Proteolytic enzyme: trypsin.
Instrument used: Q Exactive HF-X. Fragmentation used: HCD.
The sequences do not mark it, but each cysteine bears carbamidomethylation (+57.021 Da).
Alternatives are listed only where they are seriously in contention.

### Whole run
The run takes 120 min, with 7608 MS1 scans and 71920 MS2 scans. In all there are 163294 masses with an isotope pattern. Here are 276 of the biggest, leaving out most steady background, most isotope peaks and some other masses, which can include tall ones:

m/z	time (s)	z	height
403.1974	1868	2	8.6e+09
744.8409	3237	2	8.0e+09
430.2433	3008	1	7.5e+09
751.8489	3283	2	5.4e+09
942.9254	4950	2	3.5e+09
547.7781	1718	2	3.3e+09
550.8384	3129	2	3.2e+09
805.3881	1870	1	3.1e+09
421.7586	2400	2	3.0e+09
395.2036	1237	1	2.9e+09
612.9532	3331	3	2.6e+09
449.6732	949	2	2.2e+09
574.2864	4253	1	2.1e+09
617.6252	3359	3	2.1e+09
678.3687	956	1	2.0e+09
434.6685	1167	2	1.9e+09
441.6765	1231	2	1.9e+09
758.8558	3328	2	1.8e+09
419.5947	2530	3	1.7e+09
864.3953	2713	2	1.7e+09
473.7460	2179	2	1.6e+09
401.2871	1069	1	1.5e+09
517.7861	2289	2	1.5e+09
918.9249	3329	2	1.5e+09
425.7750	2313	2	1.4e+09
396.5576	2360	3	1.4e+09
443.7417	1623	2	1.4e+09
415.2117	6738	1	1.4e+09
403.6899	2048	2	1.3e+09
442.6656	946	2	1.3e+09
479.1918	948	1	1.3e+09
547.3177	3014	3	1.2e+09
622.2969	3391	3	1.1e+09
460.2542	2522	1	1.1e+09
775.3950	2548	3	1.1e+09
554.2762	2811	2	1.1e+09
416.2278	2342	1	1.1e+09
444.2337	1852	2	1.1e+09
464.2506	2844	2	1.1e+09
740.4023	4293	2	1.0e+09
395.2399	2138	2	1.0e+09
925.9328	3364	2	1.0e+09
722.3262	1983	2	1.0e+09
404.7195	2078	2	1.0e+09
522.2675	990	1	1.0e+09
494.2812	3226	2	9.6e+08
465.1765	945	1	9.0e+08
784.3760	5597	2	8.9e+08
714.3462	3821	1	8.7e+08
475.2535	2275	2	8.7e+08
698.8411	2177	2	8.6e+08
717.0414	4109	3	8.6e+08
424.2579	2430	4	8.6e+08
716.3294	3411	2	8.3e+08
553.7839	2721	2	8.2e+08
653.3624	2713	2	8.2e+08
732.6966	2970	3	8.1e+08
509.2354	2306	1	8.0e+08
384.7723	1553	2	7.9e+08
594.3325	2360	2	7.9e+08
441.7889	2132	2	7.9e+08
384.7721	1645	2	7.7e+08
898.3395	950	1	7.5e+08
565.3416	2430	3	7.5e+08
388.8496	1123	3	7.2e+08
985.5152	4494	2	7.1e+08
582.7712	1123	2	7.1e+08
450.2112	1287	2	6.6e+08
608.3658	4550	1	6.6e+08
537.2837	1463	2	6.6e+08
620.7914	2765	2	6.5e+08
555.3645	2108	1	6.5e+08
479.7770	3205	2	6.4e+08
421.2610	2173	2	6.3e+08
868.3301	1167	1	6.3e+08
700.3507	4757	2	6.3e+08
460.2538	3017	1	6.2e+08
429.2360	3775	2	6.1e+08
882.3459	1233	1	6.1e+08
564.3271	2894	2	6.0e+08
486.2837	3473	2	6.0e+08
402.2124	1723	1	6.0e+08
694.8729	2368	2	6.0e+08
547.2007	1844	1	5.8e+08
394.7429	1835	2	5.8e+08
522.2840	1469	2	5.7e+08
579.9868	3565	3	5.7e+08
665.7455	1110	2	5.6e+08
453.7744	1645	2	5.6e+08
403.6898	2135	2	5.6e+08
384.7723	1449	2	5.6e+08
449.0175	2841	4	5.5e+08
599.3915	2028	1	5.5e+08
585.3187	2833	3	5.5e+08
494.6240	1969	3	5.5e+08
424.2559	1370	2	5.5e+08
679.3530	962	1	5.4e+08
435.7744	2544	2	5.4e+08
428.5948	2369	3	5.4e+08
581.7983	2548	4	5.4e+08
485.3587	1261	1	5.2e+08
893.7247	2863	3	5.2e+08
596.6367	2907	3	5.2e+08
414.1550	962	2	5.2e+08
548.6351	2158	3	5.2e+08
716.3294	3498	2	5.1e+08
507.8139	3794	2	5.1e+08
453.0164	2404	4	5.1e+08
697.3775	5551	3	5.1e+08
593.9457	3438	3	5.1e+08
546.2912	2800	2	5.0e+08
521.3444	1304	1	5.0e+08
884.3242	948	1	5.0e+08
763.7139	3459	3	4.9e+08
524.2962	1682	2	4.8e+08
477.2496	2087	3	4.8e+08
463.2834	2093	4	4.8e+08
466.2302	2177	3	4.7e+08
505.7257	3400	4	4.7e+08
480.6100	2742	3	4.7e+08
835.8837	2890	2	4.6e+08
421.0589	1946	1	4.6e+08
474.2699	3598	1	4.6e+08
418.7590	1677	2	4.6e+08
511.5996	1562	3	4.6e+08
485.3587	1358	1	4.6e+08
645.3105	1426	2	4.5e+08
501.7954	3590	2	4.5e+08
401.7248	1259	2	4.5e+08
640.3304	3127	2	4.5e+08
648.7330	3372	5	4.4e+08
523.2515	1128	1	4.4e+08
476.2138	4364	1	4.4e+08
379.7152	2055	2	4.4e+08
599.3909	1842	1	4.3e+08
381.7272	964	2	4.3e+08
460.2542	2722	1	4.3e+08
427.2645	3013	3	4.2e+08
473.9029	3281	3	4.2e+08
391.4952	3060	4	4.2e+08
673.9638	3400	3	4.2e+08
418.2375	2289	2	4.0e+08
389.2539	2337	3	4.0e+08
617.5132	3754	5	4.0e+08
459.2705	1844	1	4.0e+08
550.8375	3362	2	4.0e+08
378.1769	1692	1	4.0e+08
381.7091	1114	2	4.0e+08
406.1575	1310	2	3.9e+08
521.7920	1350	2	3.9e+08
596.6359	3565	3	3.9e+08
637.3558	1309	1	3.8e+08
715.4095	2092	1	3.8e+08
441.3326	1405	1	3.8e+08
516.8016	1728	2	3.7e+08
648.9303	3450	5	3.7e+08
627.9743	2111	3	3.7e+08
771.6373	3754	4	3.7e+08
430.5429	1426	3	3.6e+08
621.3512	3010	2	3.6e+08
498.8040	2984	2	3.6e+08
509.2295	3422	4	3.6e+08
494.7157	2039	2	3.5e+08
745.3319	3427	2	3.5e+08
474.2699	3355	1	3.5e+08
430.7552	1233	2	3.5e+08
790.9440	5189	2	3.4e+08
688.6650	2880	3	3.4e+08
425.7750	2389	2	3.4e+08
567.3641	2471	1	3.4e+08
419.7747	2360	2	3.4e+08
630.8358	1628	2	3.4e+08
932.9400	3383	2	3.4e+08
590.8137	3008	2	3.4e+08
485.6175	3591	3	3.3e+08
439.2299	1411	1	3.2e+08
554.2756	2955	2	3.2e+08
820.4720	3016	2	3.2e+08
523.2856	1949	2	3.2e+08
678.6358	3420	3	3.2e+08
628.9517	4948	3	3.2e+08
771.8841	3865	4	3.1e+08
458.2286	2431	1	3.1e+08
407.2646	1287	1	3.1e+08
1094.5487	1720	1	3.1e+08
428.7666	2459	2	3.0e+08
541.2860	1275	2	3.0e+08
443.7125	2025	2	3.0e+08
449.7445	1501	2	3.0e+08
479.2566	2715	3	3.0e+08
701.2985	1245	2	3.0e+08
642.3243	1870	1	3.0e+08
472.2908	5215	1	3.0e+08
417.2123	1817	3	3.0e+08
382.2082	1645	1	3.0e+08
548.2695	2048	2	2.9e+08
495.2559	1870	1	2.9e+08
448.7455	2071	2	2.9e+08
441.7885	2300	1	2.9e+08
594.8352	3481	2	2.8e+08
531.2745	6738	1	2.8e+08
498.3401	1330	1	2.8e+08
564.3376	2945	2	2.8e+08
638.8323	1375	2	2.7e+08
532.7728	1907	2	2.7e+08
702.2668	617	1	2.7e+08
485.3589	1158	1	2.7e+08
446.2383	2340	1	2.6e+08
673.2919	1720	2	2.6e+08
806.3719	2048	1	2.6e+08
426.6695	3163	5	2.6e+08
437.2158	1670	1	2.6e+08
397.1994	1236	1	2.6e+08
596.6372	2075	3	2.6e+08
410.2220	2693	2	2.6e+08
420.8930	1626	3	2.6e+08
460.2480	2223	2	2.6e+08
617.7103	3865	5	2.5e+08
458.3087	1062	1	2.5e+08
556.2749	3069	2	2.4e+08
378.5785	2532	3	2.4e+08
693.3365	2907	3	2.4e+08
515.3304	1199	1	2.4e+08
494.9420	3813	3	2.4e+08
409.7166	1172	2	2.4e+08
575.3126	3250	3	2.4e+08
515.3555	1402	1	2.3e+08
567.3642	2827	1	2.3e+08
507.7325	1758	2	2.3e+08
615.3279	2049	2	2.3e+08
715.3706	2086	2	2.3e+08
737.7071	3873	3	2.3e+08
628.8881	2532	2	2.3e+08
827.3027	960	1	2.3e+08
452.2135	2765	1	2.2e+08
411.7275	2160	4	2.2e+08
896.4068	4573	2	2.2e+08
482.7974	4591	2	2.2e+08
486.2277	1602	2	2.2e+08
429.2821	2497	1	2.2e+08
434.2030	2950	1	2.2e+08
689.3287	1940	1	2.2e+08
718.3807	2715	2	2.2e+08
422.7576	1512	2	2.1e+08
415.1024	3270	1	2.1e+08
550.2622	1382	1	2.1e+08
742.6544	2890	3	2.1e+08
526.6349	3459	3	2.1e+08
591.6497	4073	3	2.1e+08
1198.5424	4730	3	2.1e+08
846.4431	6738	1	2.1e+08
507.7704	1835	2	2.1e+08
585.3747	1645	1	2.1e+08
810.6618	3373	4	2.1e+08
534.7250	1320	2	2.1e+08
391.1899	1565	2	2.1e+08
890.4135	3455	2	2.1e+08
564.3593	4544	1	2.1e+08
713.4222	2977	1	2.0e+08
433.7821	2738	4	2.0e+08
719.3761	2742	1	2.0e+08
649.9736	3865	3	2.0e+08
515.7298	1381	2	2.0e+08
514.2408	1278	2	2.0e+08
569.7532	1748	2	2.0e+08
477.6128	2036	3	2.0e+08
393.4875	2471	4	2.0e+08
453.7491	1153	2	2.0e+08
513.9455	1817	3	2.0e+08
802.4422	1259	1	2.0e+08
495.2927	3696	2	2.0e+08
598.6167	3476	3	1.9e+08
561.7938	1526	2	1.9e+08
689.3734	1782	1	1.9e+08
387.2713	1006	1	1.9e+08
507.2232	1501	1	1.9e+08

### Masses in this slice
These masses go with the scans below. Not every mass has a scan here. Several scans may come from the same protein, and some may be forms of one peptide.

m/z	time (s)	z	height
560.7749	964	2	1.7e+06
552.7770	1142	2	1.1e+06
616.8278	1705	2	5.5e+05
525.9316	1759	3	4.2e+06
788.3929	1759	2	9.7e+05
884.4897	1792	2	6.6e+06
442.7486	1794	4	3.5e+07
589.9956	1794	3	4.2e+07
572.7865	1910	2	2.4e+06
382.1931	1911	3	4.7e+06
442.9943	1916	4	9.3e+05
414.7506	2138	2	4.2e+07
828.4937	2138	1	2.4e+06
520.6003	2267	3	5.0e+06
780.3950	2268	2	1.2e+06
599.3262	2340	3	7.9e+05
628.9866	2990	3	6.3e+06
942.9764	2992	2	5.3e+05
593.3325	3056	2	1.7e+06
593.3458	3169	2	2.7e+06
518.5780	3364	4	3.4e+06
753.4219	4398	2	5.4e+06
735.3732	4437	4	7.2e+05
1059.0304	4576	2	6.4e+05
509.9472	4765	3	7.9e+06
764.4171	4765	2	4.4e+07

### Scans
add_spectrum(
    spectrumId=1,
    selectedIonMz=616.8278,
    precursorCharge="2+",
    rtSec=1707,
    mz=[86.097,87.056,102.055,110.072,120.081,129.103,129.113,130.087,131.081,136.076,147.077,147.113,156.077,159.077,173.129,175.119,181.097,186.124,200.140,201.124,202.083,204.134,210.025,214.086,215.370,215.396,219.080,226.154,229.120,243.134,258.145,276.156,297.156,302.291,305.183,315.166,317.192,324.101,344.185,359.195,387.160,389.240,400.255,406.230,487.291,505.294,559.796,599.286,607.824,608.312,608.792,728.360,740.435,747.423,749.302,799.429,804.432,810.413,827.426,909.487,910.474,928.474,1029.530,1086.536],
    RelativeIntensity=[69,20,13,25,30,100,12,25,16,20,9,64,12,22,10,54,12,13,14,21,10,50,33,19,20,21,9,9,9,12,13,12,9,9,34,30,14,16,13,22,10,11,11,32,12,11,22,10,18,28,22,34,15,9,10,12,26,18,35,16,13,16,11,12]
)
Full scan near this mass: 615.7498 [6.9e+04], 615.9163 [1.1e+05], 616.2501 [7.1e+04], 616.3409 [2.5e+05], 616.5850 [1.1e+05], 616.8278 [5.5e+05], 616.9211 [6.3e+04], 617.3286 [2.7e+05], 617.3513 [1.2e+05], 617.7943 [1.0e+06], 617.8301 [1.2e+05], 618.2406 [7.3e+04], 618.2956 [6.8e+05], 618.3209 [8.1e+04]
ID: RDDEVIVTTGK 99%
Ions assigned: {"147.113": "y1", "204.134": "y2", "305.183": "y3", "406.230": "y4", "505.294": "y5", "387.160": "b3", "728.360": "b6", "827.426": "b7", "928.474": "b8", "1029.530": "b9", "1086.536": "b10", "129.103": "y1-H2O", "130.087": "y1-NH3", "186.124": "y2-H2O", "487.291": "y5-H2O", "129.113": "a1", "799.429": "a7", "607.824": "parent-H2O++", "608.312": "parent-NH3++", "359.195": "int VTTG", "86.097": "imm(L/I)", "102.055": "imm(E)"}

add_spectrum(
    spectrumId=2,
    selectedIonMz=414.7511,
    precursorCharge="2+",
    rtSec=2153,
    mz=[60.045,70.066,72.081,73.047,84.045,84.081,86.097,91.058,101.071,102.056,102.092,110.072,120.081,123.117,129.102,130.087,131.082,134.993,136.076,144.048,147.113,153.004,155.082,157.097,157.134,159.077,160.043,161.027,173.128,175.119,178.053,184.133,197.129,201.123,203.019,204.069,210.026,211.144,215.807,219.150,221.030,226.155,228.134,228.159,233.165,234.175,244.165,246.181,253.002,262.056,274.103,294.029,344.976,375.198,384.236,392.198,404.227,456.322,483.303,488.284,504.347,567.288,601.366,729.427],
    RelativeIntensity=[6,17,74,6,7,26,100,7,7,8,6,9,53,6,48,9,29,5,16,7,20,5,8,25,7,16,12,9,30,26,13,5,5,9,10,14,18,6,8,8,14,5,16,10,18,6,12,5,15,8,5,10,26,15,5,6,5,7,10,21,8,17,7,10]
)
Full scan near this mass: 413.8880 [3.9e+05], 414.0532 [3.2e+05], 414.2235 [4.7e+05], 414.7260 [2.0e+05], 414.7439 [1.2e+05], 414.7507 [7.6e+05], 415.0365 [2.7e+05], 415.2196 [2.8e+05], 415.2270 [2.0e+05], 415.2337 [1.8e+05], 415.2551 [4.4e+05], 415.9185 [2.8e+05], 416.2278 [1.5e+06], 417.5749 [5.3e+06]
ID: VGALIAER 99%
Ions assigned: {"175.119": "y1", "375.198": "y3", "488.284": "y4", "601.366": "y5", "729.427": "y7", "157.097": "b2", "228.134": "b3", "129.102": "a2", "72.081": "imm(V)", "84.045": "imm(E-H2O)", "86.097": "imm(L/I)", "102.056": "imm(E)"}

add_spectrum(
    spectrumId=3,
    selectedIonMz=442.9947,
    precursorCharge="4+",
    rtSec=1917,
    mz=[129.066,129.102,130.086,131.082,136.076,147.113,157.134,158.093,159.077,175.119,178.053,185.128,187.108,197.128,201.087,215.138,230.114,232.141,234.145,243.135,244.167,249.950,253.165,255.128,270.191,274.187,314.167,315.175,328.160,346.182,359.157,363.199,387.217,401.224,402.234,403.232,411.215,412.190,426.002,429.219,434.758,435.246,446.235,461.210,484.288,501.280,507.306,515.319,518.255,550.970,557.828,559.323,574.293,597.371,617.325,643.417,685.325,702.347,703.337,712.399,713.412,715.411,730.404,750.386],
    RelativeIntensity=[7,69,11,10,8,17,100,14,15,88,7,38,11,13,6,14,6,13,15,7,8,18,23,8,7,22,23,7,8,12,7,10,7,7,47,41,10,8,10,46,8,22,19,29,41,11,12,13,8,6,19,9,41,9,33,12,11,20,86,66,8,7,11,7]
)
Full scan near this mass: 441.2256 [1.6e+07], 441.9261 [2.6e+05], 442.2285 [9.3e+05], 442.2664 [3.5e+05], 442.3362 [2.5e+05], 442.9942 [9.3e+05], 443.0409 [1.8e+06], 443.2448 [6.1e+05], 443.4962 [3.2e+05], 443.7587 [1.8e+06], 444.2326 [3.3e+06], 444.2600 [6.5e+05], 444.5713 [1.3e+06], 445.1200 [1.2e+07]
ID: TGRNPQ[Deamidated]TGAEIKIPASK 90%
Ions assigned: {"147.113": "y1", "234.145": "y2", "402.234": "y4", "515.319": "y5", "643.417": "y6", "507.306": "y10++", "557.828": "y11++", "159.077": "b2", "315.175": "b3", "158.093": "b3++", "429.219": "b4", "328.160": "b6++", "129.102": "y1-H2O", "130.086": "y1-NH3", "434.758": "y8-NH3++", "411.215": "b4-H2O", "412.190": "b4-NH3", "255.128": "b5-NH3++", "131.082": "a2", "401.224": "a4", "230.114": "int TGA", "359.157": "int Q[Deamidated]TGA"}

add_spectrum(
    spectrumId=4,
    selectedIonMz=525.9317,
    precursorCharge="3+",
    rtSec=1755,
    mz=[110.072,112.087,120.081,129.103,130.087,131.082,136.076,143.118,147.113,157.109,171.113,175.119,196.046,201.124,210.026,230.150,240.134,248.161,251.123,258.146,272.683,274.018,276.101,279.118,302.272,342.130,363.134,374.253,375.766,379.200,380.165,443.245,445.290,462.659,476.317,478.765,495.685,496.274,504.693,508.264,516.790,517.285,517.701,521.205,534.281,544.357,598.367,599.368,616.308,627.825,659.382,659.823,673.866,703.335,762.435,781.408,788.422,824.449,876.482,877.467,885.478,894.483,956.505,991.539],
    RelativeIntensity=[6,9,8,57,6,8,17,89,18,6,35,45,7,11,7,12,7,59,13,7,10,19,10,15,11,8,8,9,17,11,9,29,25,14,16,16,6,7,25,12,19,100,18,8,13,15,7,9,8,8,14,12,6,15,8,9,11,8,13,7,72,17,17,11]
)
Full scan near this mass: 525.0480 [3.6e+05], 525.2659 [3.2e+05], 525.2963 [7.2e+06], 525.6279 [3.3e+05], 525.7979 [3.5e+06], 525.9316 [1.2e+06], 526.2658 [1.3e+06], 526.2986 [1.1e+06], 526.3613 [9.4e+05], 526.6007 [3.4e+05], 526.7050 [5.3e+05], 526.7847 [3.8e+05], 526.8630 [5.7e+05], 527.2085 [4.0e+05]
ID: GLSSM[Oxidation]QAPEDVAAKR 99%
Ions assigned: {"175.119": "y1", "374.253": "y3", "445.290": "y4", "544.357": "y5", "272.683": "y5++", "659.382": "y6", "788.422": "y7", "885.478": "y8", "443.245": "y8++", "956.505": "y9", "478.765": "y9++", "616.308": "y11++", "659.823": "y12++", "703.335": "y13++", "171.113": "b2", "258.146": "b3", "157.109": "y1-H2O", "534.281": "y10-NH3++", "627.825": "y12-CH4SO++", "240.134": "b3-H2O", "143.118": "a2", "230.150": "a3", "201.124": "int LS", "276.101": "int M[Oxidation]Q", "342.130": "int PED", "363.134": "int SM[Oxidation]Q", "112.087": "imm(R-NH3)"}

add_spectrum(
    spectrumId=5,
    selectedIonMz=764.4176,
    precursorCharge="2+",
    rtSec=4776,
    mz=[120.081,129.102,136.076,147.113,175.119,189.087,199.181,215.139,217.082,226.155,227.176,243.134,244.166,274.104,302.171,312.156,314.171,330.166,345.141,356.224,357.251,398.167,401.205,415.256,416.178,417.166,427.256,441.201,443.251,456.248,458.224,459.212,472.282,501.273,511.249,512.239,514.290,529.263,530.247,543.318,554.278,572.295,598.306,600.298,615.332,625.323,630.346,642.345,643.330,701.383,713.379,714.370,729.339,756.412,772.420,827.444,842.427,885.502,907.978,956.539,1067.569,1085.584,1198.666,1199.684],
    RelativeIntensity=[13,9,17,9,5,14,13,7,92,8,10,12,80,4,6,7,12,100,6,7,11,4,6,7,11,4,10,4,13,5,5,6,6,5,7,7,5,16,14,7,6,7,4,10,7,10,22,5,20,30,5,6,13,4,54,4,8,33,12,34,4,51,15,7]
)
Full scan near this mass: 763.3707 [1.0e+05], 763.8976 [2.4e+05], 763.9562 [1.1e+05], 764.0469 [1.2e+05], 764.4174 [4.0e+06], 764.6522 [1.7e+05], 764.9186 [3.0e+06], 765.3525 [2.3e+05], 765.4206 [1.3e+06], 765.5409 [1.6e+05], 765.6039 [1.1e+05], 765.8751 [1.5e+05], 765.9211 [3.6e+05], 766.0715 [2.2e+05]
ID: SELIEAIAASADIPK 99%
Ions assigned: {"147.113": "y1", "244.166": "y2", "357.251": "y3", "472.282": "y4", "543.318": "y5", "630.346": "y6", "701.383": "y7", "772.420": "y8", "885.502": "y9", "956.539": "y10", "1085.584": "y11", "1198.666": "y12", "217.082": "b2", "330.166": "b3", "443.251": "b4", "572.295": "b5", "643.330": "b6", "756.412": "b7", "827.444": "b8", "129.102": "y1-H2O", "226.155": "y2-H2O", "1067.569": "y11-H2O", "312.156": "b3-H2O", "554.278": "b5-H2O", "625.323": "b6-H2O", "189.087": "a2", "302.171": "a3", "415.256": "a4", "615.332": "a6", "199.181": "int LI-CO", "215.139": "int EL-CO", "227.176": "int LI", "243.134": "int EL", "274.104": "int SAD", "314.171": "int IEA", "345.141": "int ASAD", "427.256": "int LIEA"}

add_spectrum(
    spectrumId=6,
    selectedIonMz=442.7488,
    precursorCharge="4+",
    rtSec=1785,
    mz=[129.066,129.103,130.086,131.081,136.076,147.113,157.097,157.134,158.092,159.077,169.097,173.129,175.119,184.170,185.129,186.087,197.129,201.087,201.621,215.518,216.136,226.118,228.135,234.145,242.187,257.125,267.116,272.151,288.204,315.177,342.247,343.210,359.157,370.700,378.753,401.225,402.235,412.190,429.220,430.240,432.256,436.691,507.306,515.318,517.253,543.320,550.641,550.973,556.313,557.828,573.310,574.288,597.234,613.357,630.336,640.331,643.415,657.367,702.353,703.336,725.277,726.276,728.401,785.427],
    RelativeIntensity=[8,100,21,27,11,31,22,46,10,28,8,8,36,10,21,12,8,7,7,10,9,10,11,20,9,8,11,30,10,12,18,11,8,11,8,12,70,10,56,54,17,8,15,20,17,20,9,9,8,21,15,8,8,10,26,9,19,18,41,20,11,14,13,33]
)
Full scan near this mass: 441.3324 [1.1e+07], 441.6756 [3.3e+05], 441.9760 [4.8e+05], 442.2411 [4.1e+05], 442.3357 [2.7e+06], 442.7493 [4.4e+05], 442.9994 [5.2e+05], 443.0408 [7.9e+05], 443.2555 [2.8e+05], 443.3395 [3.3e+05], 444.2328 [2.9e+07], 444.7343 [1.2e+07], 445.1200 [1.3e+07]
Relative to scan 3, the neutral mass is about 0.98 Da lighter. Recurring here: scan 3's b4, y1, y2, y4, y5, y6, y10++ and y11++.
ID: TGRNPQTGAEIKIPASK 99%
Ions assigned: {"147.113": "y1", "234.145": "y2", "402.235": "y4", "201.621": "y4++", "515.318": "y5", "643.415": "y6", "378.753": "y7++", "507.306": "y10++", "557.828": "y11++", "556.313": "y16+++", "159.077": "b2", "315.177": "b3", "158.092": "b3++", "429.220": "b4", "129.103": "y1-H2O", "130.086": "y1-NH3", "216.136": "y2-H2O", "412.190": "b4-NH3", "131.081": "a2", "401.225": "a4", "359.157": "int TGAE"}

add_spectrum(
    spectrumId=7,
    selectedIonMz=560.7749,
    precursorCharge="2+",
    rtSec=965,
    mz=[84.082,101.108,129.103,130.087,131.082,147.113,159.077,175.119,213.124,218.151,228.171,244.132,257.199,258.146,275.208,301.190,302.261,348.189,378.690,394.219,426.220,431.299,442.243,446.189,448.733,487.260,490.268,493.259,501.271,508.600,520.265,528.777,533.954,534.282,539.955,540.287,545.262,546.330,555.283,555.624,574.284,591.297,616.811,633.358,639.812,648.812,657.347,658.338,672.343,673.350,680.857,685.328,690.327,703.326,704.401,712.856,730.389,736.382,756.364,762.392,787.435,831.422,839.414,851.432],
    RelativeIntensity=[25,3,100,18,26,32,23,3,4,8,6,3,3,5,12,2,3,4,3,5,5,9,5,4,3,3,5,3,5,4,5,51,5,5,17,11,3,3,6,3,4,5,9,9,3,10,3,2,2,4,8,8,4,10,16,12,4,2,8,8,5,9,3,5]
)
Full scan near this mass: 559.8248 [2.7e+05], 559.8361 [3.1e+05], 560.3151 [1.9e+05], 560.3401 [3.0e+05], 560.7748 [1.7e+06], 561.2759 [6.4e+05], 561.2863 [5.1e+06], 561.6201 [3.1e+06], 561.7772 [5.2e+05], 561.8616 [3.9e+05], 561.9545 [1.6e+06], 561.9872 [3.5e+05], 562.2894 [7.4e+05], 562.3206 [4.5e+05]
ID: RVADNEAM[Oxidation]AK 90%
Ions assigned: {"147.113": "y1", "218.151": "y2", "442.243": "b4", "685.328": "b6", "756.364": "b7", "378.690": "b7++", "129.103": "y1-H2O", "130.087": "y1-NH3", "301.190": "y3-CH4SO", "501.271": "y5-CH4SO", "528.777": "parent-CH4SO++", "84.082": "imm(K-NH3)", "101.108": "imm(K)"}

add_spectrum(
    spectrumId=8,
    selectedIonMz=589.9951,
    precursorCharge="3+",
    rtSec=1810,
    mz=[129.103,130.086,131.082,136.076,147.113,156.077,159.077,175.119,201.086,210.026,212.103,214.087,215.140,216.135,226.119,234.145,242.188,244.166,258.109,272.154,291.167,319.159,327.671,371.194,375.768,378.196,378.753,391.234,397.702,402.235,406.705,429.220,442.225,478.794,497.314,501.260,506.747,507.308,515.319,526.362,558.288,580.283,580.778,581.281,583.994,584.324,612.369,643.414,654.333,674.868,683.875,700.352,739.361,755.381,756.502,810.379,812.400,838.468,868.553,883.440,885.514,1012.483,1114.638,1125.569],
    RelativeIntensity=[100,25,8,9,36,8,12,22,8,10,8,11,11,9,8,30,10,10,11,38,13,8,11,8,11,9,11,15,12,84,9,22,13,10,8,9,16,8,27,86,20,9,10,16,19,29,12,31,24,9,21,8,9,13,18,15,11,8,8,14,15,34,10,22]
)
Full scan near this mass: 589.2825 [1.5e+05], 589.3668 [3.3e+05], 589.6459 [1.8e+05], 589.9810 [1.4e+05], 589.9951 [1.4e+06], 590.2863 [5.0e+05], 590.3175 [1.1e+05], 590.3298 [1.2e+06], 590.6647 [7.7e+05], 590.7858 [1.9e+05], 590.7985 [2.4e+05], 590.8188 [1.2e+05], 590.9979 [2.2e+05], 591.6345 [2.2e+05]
The same neutral mass as scan 6, in a different charge state and at about the same time. The peaks in common include that scan's b4, y1, y2, y4, y5, y6, y7++ and y10++.
ID: TGRNPQTGAEIKIPASK 99%
Ions assigned: {"147.113": "y1", "234.145": "y2", "402.235": "y4", "515.319": "y5", "643.414": "y6", "756.502": "y7", "378.753": "y7++", "478.794": "y9++", "507.308": "y10++", "1114.638": "y11", "159.077": "b2", "429.220": "b4", "654.333": "b6", "327.671": "b6++", "755.381": "b7", "378.196": "b7++", "812.400": "b8", "406.705": "b8++", "883.440": "b9", "442.225": "b9++", "1012.483": "b10", "506.747": "b10++", "1125.569": "b11", "683.875": "b13++", "129.103": "y1-H2O", "130.086": "y1-NH3", "216.135": "y2-H2O", "497.314": "y5-H2O", "319.159": "b6-NH3++", "397.702": "b8-H2O++", "674.868": "b13-H2O++", "131.082": "a2", "583.994": "parent-H2O+++", "584.324": "parent-NH3+++", "201.086": "int AE", "212.103": "int NP", "226.119": "int PQ", "242.188": "int IK", "258.109": "int GAE", "371.194": "int GAEI"}

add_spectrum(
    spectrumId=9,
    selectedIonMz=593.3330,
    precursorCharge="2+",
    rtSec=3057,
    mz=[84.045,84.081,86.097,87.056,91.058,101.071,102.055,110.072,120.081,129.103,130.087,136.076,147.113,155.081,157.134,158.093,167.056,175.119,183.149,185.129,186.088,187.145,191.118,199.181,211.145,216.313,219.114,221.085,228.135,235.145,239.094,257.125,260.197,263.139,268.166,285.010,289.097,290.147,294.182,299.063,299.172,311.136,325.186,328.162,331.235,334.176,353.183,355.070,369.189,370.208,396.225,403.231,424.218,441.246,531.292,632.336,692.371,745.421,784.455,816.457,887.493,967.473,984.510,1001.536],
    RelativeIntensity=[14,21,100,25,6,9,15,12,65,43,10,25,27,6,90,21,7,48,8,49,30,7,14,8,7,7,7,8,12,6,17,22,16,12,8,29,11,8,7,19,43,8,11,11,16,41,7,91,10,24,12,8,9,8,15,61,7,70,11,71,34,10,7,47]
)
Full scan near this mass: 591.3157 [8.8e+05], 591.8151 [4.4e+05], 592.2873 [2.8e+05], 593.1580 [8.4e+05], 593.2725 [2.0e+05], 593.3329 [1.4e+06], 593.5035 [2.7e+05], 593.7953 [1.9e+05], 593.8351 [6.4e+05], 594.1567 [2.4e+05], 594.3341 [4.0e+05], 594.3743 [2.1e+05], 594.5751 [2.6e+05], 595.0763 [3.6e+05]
ID: ALNAALSQIER 99%
Ions assigned: {"175.119": "y1", "632.336": "y5", "745.421": "y6", "816.457": "y7", "887.493": "y8", "1001.536": "y9", "185.129": "b2", "299.172": "b3", "370.208": "b4", "441.246": "b5", "158.093": "y1-NH3", "984.510": "y9-NH3", "353.183": "b4-NH3", "424.218": "b5-NH3", "157.134": "a2", "186.088": "int NA", "228.135": "int LN", "257.125": "int NAA", "84.045": "imm(E-H2O)", "86.097": "imm(L/I)", "87.056": "imm(N)", "101.071": "imm(Q)", "102.055": "imm(E)"}

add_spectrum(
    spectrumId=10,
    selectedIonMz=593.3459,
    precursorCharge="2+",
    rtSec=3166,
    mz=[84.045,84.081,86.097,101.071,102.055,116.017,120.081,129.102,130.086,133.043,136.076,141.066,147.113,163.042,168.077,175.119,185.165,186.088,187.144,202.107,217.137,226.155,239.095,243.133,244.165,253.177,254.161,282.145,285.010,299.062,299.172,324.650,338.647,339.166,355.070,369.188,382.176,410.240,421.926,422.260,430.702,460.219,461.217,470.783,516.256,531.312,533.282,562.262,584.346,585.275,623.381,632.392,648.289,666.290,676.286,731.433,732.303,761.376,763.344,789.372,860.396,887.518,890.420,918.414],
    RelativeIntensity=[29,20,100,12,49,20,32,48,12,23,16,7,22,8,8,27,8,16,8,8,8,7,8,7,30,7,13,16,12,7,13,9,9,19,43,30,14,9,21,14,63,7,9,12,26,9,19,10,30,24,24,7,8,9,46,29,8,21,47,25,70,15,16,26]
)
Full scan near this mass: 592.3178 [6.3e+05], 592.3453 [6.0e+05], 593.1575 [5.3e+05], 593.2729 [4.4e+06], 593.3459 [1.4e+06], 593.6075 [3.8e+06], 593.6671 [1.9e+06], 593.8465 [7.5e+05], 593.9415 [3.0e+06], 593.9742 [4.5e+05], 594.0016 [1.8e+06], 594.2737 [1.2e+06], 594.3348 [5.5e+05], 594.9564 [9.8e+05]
ID: QGLGVSIVSTPK 99%
Ions assigned: {"147.113": "y1", "244.165": "y2", "531.312": "y5", "731.433": "y7", "887.518": "y9", "186.088": "b2", "299.172": "b3", "129.102": "y1-H2O", "130.086": "y1-NH3", "226.155": "y2-H2O", "168.077": "b2-H2O", "282.145": "b3-NH3", "339.166": "b4-NH3", "101.071": "a1", "584.346": "parent-H2O++", "84.045": "imm(Q-NH3)", "84.081": "imm(K-NH3)", "86.097": "imm(L/I)"}

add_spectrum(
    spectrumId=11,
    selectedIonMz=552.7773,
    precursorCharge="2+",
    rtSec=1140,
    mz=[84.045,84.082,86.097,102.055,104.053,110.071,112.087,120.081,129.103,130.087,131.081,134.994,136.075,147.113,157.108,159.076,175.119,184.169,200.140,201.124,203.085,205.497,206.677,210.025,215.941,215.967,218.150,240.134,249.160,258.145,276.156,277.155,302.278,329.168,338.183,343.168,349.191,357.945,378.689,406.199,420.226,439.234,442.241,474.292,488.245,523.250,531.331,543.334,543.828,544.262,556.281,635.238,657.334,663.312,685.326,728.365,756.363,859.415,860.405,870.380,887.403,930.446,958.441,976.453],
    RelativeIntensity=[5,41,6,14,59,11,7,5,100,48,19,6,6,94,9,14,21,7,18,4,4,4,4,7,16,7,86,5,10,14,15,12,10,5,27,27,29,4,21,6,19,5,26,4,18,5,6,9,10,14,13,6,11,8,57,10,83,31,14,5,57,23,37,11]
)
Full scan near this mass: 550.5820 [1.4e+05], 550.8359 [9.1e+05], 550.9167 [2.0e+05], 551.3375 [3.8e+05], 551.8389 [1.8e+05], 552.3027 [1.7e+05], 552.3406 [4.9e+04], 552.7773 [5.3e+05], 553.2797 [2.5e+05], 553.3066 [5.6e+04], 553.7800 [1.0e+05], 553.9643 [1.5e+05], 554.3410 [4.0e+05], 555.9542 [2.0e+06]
Against scan 7, the neutral mass is about 16.00 Da lighter. The peaks in common include that scan's b4, b6, b7, b7++, y1 and y2.
ID: RVADNEAMAK 99%
Ions assigned: {"147.113": "y1", "218.150": "y2", "349.191": "y3", "420.226": "y4", "663.312": "y6", "442.241": "b4", "556.281": "b5", "685.326": "b6", "343.168": "b6++", "756.363": "b7", "378.689": "b7++", "887.403": "b8", "958.441": "b9", "129.103": "y1-H2O", "130.087": "y1-NH3", "200.140": "y2-H2O", "201.124": "y2-NH3", "870.380": "b8-NH3", "657.334": "a6", "728.365": "a7", "859.415": "a8", "930.446": "a9", "544.262": "parent-NH3++", "203.085": "int AM", "84.045": "imm(E-H2O)", "84.082": "imm(K-NH3)", "102.055": "imm(E)", "104.053": "imm(M)", "112.087": "imm(R-NH3)"}

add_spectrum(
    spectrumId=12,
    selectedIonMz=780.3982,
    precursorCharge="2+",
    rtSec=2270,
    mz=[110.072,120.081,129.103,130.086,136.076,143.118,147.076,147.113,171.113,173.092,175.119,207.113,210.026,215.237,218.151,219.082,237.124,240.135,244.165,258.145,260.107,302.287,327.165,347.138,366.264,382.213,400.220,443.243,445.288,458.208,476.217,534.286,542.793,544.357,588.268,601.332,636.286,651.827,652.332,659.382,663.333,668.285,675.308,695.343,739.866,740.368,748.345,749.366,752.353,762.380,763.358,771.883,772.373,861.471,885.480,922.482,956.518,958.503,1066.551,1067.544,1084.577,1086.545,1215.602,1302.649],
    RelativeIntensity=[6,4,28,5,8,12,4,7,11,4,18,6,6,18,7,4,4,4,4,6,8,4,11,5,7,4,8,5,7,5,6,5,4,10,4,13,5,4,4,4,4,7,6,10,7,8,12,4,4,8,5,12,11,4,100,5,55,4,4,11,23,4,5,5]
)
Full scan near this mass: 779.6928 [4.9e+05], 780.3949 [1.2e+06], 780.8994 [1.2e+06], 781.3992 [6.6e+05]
Against scan 4, this peptide measures about 15.99 Da lighter. The peaks in common include that scan's b3, y1, y4, y5, y6, y8, y8++ and y9. Moved by the same mass, divided by the ion's charge: scan 4's y12++ to 651.827, y13++ to 695.343.
ID: GLSSMQAPEDVAAKR 99%
Ions assigned: {"175.119": "y1", "445.288": "y4", "544.357": "y5", "659.382": "y6", "885.480": "y8", "443.243": "y8++", "956.518": "y9", "1084.577": "y10", "542.793": "y10++", "1302.649": "y12", "651.827": "y12++", "695.343": "y13++", "171.113": "b2", "258.145": "b3", "476.217": "b5", "675.308": "b7", "772.373": "b8", "1067.544": "y10-NH3", "240.135": "b3-H2O", "327.165": "b4-H2O", "458.208": "b5-H2O", "143.118": "a2", "771.883": "parent-NH3++", "219.082": "int SM", "260.107": "int MQ", "347.138": "int SMQ", "652.332": "y12++ isotope"}

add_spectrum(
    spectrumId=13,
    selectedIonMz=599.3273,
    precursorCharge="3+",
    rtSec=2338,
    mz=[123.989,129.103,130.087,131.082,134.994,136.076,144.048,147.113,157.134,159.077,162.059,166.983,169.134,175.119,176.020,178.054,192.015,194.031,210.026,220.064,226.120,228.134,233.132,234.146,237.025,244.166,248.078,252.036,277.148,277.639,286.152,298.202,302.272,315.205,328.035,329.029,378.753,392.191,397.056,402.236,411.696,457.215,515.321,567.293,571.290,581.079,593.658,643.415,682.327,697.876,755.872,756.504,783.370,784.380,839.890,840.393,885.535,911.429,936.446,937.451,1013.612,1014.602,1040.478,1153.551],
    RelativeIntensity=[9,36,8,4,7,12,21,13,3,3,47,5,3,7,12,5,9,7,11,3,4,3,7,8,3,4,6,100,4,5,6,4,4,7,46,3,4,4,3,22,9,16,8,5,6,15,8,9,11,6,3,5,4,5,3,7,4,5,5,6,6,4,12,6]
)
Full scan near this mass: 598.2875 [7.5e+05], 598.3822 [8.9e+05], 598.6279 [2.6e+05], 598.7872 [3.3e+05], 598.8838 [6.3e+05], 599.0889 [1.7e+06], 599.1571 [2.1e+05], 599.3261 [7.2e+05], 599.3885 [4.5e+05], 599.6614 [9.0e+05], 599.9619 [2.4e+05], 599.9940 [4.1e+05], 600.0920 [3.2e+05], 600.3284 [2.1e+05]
Against scan 6, this peptide measures about 27.99 Da heavier. Recurring here: that scan's y1, y2, y4, y5, y6 and y7++. Moved by the same mass: that scan's b4 to 457.215.
ID: [Formyl]-TGRNPQTGAEIKIPASK 70%; else something unlisted 30%
Ions assigned: {"147.113": "y1", "234.146": "y2", "402.236": "y4", "515.321": "y5", "643.415": "y6", "756.504": "y7", "378.753": "y7++", "885.535": "y8", "1013.612": "y10", "457.215": "b4", "277.639": "b5++", "682.327": "b6", "783.370": "b7", "392.191": "b7++", "840.393": "b8", "911.429": "b9", "1040.478": "b10", "1153.551": "b11", "697.876": "b13++", "129.103": "y1-H2O", "130.087": "y1-NH3", "411.696": "b8-H2O++", "159.077": "a2", "593.658": "parent-NH3+++"}

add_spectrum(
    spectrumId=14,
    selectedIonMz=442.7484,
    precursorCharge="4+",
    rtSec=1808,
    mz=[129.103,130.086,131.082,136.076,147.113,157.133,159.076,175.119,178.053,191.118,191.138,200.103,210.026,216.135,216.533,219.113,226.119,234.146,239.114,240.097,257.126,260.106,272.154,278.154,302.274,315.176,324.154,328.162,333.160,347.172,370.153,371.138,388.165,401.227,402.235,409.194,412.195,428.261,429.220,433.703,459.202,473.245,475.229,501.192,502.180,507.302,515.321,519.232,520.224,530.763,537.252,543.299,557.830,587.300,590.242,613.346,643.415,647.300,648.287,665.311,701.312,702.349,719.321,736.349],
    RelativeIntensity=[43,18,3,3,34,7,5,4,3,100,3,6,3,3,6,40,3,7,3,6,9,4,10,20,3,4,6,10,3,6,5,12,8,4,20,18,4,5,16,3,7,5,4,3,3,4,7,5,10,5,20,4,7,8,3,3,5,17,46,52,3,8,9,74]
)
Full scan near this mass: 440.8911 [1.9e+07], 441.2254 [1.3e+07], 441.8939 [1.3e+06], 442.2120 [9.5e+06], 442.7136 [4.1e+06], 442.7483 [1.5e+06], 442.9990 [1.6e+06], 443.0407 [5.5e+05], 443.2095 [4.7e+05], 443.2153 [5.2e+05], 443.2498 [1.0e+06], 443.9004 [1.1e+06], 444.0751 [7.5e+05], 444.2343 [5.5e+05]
The same neutral mass as scan 8, in a different charge state and at about the same time. Shared peaks include scan 8's b2, b4, y1, y2, y4, y5, y6 and y10++.
ID: TGRNPQTGAEIKIPASK 99%
Ions assigned: {"147.113": "y1", "234.146": "y2", "402.235": "y4", "515.321": "y5", "643.415": "y6", "507.302": "y10++", "557.830": "y11++", "159.076": "b2", "315.176": "b3", "429.220": "b4", "129.103": "y1-H2O", "130.086": "y1-NH3", "216.135": "y2-H2O", "613.346": "y12-NH3++", "412.195": "b4-NH3", "433.703": "b9-NH3++", "131.082": "a2", "401.227": "a4"}

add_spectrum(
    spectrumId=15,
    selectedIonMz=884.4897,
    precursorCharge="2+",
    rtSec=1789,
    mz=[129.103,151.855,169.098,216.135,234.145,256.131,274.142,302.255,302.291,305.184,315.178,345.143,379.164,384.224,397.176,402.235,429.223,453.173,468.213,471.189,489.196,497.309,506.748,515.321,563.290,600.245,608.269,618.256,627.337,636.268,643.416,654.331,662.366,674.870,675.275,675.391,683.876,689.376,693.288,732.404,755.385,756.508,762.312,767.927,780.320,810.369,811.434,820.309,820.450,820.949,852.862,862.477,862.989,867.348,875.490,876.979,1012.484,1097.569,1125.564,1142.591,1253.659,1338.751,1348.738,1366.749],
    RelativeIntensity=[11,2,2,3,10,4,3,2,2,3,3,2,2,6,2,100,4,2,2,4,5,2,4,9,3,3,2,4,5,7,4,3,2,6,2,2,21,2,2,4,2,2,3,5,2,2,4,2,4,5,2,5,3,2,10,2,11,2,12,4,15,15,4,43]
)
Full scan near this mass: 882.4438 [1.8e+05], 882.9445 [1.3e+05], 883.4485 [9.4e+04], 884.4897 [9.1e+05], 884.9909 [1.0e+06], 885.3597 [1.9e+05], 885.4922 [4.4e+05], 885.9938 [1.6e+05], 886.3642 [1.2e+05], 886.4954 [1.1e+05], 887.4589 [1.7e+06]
The same neutral mass as scan 14, in a different charge state and at about the same time. Recurring here: that scan's b3, b4, y2, y4, y5 and y6.
ID: TGRNPQTGAEIKIPASK 99%
Ions assigned: {"234.145": "y2", "305.184": "y3", "402.235": "y4", "515.321": "y5", "643.416": "y6", "756.508": "y7", "315.178": "b3", "429.223": "b4", "654.331": "b6", "755.385": "b7", "1012.484": "b10", "506.748": "b10++", "1125.564": "b11", "563.290": "b11++", "1253.659": "b12", "627.337": "b12++", "1366.749": "b13", "683.876": "b13++", "732.404": "b14++", "767.927": "b15++", "811.434": "b16++", "129.103": "y1-H2O", "216.135": "y2-H2O", "384.224": "y4-H2O", "497.309": "y5-H2O", "1348.738": "b13-H2O", "674.870": "b13-H2O++", "1097.569": "a11", "1338.751": "a13", "875.490": "parent-H2O++", "169.098": "int PA", "256.131": "int PAS"}

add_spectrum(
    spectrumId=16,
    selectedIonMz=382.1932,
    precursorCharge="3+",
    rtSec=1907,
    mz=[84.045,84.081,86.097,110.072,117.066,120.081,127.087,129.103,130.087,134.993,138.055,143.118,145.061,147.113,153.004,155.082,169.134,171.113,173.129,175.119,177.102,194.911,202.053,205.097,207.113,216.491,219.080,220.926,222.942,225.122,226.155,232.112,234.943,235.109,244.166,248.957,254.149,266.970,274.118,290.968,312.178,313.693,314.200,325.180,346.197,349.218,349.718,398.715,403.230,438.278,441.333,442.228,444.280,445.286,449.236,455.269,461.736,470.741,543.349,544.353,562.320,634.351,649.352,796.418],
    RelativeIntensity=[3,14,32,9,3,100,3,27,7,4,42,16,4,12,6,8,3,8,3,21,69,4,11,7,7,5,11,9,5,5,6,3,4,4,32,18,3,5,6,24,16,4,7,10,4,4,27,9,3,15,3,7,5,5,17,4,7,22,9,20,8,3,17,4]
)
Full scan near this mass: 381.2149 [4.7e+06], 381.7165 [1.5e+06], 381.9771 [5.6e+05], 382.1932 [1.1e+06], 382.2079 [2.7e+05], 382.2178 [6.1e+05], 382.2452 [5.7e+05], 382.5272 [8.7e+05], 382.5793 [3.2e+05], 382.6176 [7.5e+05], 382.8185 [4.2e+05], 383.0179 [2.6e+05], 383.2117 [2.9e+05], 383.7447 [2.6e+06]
ID: GFGSFSLHHR 99%
Ions assigned: {"175.119": "y1", "312.178": "y2", "449.236": "y3", "225.122": "y3++", "562.320": "y4", "649.352": "y5", "325.180": "y5++", "796.418": "y6", "398.715": "y6++", "442.228": "y7++", "470.741": "y8++", "205.097": "b2", "461.736": "y8-H2O++", "177.102": "a2", "117.066": "int GS-CO", "145.061": "int GS", "207.113": "int SF-CO", "235.109": "int SF", "86.097": "imm(L/I)", "110.072": "imm(H)", "120.081": "imm(F)"}

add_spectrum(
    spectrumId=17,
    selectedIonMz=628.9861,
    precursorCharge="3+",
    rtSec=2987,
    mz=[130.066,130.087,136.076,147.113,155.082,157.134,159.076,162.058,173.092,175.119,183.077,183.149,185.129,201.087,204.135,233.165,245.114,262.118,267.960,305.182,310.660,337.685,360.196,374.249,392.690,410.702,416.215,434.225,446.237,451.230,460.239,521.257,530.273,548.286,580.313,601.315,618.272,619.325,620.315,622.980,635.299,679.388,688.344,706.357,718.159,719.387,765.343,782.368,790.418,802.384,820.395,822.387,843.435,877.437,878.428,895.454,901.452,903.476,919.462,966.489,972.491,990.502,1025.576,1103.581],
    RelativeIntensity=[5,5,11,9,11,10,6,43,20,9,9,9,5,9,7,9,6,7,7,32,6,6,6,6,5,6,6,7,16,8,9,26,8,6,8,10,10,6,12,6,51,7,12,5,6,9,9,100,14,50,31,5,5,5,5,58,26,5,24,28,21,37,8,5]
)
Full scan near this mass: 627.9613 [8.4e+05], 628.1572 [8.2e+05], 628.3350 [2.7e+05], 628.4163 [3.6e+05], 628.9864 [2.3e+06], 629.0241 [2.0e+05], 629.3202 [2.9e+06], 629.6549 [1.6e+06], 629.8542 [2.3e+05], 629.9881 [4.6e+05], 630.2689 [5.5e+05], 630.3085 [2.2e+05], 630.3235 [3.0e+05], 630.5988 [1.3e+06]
ID: EAPIHASNVAIFNSETGK 99%
Ions assigned: {"147.113": "y1", "204.135": "y2", "305.182": "y3", "434.225": "y4", "521.257": "y5", "635.299": "y6", "782.368": "y7", "895.454": "y8", "966.489": "y9", "201.087": "b2", "548.286": "b5", "619.325": "b6", "706.357": "b7", "820.395": "b8", "410.702": "b8++", "919.462": "b9", "460.239": "b9++", "990.502": "b10", "1103.581": "b11", "130.087": "y1-NH3", "416.215": "y4-H2O", "618.272": "y6-NH3", "765.343": "y7-NH3", "877.437": "y8-H2O", "878.428": "y8-NH3", "183.077": "b2-H2O", "530.273": "b5-H2O", "601.315": "b6-H2O", "688.344": "b7-H2O", "802.384": "b8-H2O", "901.452": "b9-H2O", "451.230": "b9-H2O++", "972.491": "b10-H2O", "173.092": "a2", "622.980": "parent-H2O+++", "157.134": "int AI-CO", "159.076": "int AS", "185.129": "int AI", "262.118": "int FN", "446.237": "int AIFN", "620.315": "int PIHASN"}

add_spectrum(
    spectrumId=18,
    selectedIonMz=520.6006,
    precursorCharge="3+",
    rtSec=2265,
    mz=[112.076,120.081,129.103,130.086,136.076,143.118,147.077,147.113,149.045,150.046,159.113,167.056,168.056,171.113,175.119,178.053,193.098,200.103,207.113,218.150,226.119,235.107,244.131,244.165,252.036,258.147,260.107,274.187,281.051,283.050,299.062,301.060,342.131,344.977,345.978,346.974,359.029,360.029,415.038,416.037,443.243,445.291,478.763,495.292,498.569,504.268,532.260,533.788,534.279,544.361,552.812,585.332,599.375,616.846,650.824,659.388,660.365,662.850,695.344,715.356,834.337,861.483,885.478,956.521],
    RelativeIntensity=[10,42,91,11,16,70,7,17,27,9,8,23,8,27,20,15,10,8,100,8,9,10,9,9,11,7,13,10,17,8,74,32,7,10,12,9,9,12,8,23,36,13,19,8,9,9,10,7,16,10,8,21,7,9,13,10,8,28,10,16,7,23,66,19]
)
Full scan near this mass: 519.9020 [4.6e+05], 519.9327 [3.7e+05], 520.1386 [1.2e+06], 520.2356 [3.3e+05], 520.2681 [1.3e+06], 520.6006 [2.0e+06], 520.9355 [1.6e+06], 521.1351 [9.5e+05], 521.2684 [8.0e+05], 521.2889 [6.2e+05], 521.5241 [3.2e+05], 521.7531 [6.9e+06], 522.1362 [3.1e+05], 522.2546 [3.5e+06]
Same neutral mass as scan 12, at another charge and at about the same time. Shared peaks include scan 12's y1, y4, y5, y6, y8, y8++, y9 and y13++.
ID: GLSSMQAPEDVAAKR 99%
Ions assigned: {"175.119": "y1", "445.291": "y4", "544.361": "y5", "659.388": "y6", "885.478": "y8", "443.243": "y8++", "956.521": "y9", "478.763": "y9++", "695.344": "y13++", "171.113": "b2", "258.147": "b3", "533.788": "y10-H2O++", "534.279": "y10-NH3++", "143.118": "a2", "342.131": "int PED"}

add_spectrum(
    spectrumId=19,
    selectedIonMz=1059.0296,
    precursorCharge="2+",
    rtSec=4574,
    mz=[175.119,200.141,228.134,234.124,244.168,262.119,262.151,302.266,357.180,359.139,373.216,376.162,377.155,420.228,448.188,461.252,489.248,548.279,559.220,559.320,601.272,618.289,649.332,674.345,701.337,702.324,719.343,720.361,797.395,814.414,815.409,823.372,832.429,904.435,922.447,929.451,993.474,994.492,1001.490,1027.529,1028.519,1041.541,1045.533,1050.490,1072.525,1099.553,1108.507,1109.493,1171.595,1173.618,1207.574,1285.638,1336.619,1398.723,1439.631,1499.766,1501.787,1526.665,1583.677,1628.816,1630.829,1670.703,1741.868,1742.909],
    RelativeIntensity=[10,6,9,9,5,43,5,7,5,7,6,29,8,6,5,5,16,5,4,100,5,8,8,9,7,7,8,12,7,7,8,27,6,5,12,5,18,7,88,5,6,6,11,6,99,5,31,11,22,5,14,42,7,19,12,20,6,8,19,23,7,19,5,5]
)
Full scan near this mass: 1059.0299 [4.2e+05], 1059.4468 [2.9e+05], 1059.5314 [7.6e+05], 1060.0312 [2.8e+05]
ID: NFNIETLNVAPTD[Methyl]DPSLSR 95%
Ions assigned: {"175.119": "y1", "262.151": "y2", "559.320": "y5", "674.345": "y6", "904.435": "y8", "1001.490": "y9", "1072.525": "y10", "1171.595": "y11", "1285.638": "y12", "1398.723": "y13", "1499.766": "y14", "1628.816": "y15", "262.119": "b2", "376.162": "b3", "489.248": "b4", "618.289": "b5", "719.343": "b6", "1045.533": "b9", "359.139": "b3-NH3", "814.414": "b7-H2O", "1027.529": "b9-H2O", "234.124": "a2", "461.252": "a4", "200.141": "int NI-CO", "228.134": "int NI"}

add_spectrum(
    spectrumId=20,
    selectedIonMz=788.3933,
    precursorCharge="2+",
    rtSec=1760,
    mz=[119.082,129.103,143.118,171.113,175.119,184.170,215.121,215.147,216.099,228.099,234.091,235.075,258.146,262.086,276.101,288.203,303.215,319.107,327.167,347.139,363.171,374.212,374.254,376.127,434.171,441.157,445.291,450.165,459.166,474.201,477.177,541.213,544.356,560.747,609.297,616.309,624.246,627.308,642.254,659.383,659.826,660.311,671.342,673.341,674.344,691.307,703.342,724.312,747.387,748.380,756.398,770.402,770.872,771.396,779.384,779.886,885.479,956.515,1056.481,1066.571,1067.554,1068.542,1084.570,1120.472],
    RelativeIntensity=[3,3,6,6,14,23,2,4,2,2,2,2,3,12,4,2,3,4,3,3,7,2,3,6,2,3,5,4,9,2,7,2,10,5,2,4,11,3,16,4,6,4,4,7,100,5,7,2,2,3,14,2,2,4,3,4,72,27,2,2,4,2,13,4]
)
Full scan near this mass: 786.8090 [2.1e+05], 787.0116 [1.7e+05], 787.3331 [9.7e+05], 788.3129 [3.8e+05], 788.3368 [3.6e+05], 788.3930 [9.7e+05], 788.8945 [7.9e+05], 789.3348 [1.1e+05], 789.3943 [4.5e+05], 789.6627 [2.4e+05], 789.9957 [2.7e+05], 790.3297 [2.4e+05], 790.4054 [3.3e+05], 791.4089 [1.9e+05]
The same neutral mass as scan 4, at another charge and at about the same time. Recurring here: scan 4's y4, y5, y6, y8, y9, y11++, y12++ and y13++.
ID: GLSSM[Oxidation]QAPEDVAAKR 99%
Ions assigned: {"175.119": "y1", "303.215": "y2", "374.254": "y3", "445.291": "y4", "544.356": "y5", "659.383": "y6", "885.479": "y8", "956.515": "y9", "1084.570": "y10", "616.309": "y11++", "659.826": "y12++", "703.342": "y13++", "171.113": "b2", "258.146": "b3", "691.307": "b7", "771.396": "y7-NH3", "1066.571": "y10-H2O", "1067.554": "y10-NH3", "671.342": "y13-CH4SO++", "327.167": "b4-H2O", "474.201": "b5-H2O", "627.308": "b7-CH4SO", "143.118": "a2", "756.398": "parent-CH4SO++", "779.384": "parent-H2O++", "779.886": "parent-NH3++", "235.075": "int SM[Oxidation]", "276.101": "int M[Oxidation]Q", "347.139": "int M[Oxidation]QA", "434.171": "int SM[Oxidation]QA", "450.165": "int SSM[Oxidation]Q"}

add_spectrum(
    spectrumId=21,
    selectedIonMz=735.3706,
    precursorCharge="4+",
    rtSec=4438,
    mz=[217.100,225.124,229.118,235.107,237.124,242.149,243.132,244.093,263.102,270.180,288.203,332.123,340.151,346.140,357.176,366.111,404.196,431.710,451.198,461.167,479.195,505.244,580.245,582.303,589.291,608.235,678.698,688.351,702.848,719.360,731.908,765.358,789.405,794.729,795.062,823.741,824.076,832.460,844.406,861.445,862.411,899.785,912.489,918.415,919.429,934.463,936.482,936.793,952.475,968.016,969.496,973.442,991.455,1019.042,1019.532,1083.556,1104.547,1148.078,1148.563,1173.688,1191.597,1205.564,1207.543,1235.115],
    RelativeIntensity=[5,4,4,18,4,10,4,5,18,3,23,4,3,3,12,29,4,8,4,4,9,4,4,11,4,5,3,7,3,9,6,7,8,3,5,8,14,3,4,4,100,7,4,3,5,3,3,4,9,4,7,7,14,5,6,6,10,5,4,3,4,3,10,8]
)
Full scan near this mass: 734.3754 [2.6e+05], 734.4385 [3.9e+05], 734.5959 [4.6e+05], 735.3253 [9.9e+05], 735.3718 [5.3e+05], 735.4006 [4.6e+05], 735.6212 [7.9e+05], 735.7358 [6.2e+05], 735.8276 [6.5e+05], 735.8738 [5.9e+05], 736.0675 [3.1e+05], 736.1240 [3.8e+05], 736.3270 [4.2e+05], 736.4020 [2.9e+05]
ID: IQDLSSDELDTLRSEVGKYTVEGDLR 90%
Ions assigned: {"288.203": "y2", "589.291": "y5", "688.351": "y6", "789.405": "y7", "952.475": "y8", "969.496": "y17++", "1148.078": "y20++", "1191.597": "y21++", "794.729": "y21+++", "1235.115": "y22++", "823.741": "y22+++", "861.445": "y23+++", "899.785": "y24+++", "242.149": "b2", "357.176": "b3", "934.463": "y8-H2O", "225.124": "b2-NH3", "340.151": "b3-NH3", "795.062": "y21+++ isotope", "824.076": "y22+++ isotope"}

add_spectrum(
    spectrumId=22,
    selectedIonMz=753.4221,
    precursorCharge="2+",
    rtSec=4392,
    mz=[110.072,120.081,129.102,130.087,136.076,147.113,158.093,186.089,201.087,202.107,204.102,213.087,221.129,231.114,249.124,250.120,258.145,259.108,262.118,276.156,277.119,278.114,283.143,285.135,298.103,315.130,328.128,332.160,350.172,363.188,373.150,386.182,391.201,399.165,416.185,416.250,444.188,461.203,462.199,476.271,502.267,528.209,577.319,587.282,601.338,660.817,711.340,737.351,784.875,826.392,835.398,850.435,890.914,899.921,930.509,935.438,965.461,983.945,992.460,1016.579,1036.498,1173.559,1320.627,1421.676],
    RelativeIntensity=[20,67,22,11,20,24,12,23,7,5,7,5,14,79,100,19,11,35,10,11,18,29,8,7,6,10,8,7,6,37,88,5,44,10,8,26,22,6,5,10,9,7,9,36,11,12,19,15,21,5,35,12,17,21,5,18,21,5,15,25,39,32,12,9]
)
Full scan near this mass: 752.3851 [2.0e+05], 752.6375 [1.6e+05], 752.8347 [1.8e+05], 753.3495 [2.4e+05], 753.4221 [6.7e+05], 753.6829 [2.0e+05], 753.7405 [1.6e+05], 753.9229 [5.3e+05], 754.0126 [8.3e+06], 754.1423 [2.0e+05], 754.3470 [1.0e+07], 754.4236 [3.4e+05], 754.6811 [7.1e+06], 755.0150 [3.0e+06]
ID: NYLVPYGLAVPATK 90%
Ions assigned: {"147.113": "y1", "416.250": "y4", "1016.579": "y10", "278.114": "b2", "391.201": "b3", "129.102": "y1-H2O", "130.087": "y1-NH3", "250.120": "a2", "136.076": "imm(Y)"}
Likely interfering peptide: EFNAETFTFHADICTLSEK, 3+, precursor 754.01. Ions: y2 276.156, b2 277.119, y3 363.188, b4 462.199, y4 476.271, y5 577.319, y6 737.351, y7 850.435, y8 965.461, y9 1036.498, y10 1173.559, y11 1320.627, y12 1421.676

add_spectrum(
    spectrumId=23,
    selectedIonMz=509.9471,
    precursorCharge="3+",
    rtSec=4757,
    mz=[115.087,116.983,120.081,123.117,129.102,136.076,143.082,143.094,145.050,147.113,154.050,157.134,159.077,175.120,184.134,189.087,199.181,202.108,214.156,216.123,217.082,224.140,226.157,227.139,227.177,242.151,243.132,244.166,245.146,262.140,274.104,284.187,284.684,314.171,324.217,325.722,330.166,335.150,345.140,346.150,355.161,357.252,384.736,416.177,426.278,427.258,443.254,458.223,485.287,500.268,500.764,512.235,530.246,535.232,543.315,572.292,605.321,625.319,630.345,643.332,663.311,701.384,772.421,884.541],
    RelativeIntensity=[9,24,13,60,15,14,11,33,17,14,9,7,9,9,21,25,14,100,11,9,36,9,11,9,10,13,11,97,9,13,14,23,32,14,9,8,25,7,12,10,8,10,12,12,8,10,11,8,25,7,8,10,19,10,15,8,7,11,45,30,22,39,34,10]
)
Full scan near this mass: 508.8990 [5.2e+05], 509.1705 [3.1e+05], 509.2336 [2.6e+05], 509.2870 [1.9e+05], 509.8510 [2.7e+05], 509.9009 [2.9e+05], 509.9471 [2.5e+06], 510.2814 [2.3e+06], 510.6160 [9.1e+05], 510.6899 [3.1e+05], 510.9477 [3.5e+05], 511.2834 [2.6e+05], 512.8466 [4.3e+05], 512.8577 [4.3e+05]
Same neutral mass as scan 5, at another charge and at about the same time. The peaks in common include scan 5's b6, y1, y2, y3, y5, y6, y7 and y8.
ID: SELIEAIAASADIPK 99%
Ions assigned: {"147.113": "y1", "244.166": "y2", "357.252": "y3", "543.315": "y5", "630.345": "y6", "701.384": "y7", "772.421": "y8", "217.082": "b2", "330.166": "b3", "443.254": "b4", "572.292": "b5", "643.332": "b6", "129.102": "y1-H2O", "226.157": "y2-H2O", "227.139": "y2-NH3", "625.319": "b6-H2O", "189.087": "a2", "274.104": "int SAD", "314.171": "int IEA", "345.140": "int ASAD", "427.258": "int LIEA"}

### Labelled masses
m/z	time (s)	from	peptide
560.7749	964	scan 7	RVADNEAM[Oxidation]AK
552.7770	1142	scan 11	RVADNEAMAK
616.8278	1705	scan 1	RDDEVIVTTGK
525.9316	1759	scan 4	GLSSM[Oxidation]QAPEDVAAKR
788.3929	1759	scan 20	GLSSM[Oxidation]QAPEDVAAKR
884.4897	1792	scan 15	TGRNPQTGAEIKIPASK
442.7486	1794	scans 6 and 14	TGRNPQTGAEIKIPASK
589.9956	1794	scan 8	TGRNPQTGAEIKIPASK
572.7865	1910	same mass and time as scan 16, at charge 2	GFGSFSLHHR
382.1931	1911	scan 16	GFGSFSLHHR
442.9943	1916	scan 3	TGRNPQ[Deamidated]TGAEIKIPASK
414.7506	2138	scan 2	VGALIAER
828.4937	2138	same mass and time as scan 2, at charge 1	VGALIAER
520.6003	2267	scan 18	GLSSMQAPEDVAAKR
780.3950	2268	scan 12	GLSSMQAPEDVAAKR
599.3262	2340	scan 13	[Formyl]-TGRNPQTGAEIKIPASK (uncertain)
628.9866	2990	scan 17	EAPIHASNVAIFNSETGK
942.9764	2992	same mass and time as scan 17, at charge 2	EAPIHASNVAIFNSETGK
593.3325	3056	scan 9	ALNAALSQIER
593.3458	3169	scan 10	QGLGVSIVSTPK
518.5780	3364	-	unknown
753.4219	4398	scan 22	NYLVPYGLAVPATK
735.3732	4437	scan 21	IQDLSSDELDTLRSEVGKYTVEGDLR
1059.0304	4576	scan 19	NFNIETLNVAPTD[Methyl]DPSLSR
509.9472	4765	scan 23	SELIEAIAASADIPK
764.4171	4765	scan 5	SELIEAIAASADIPK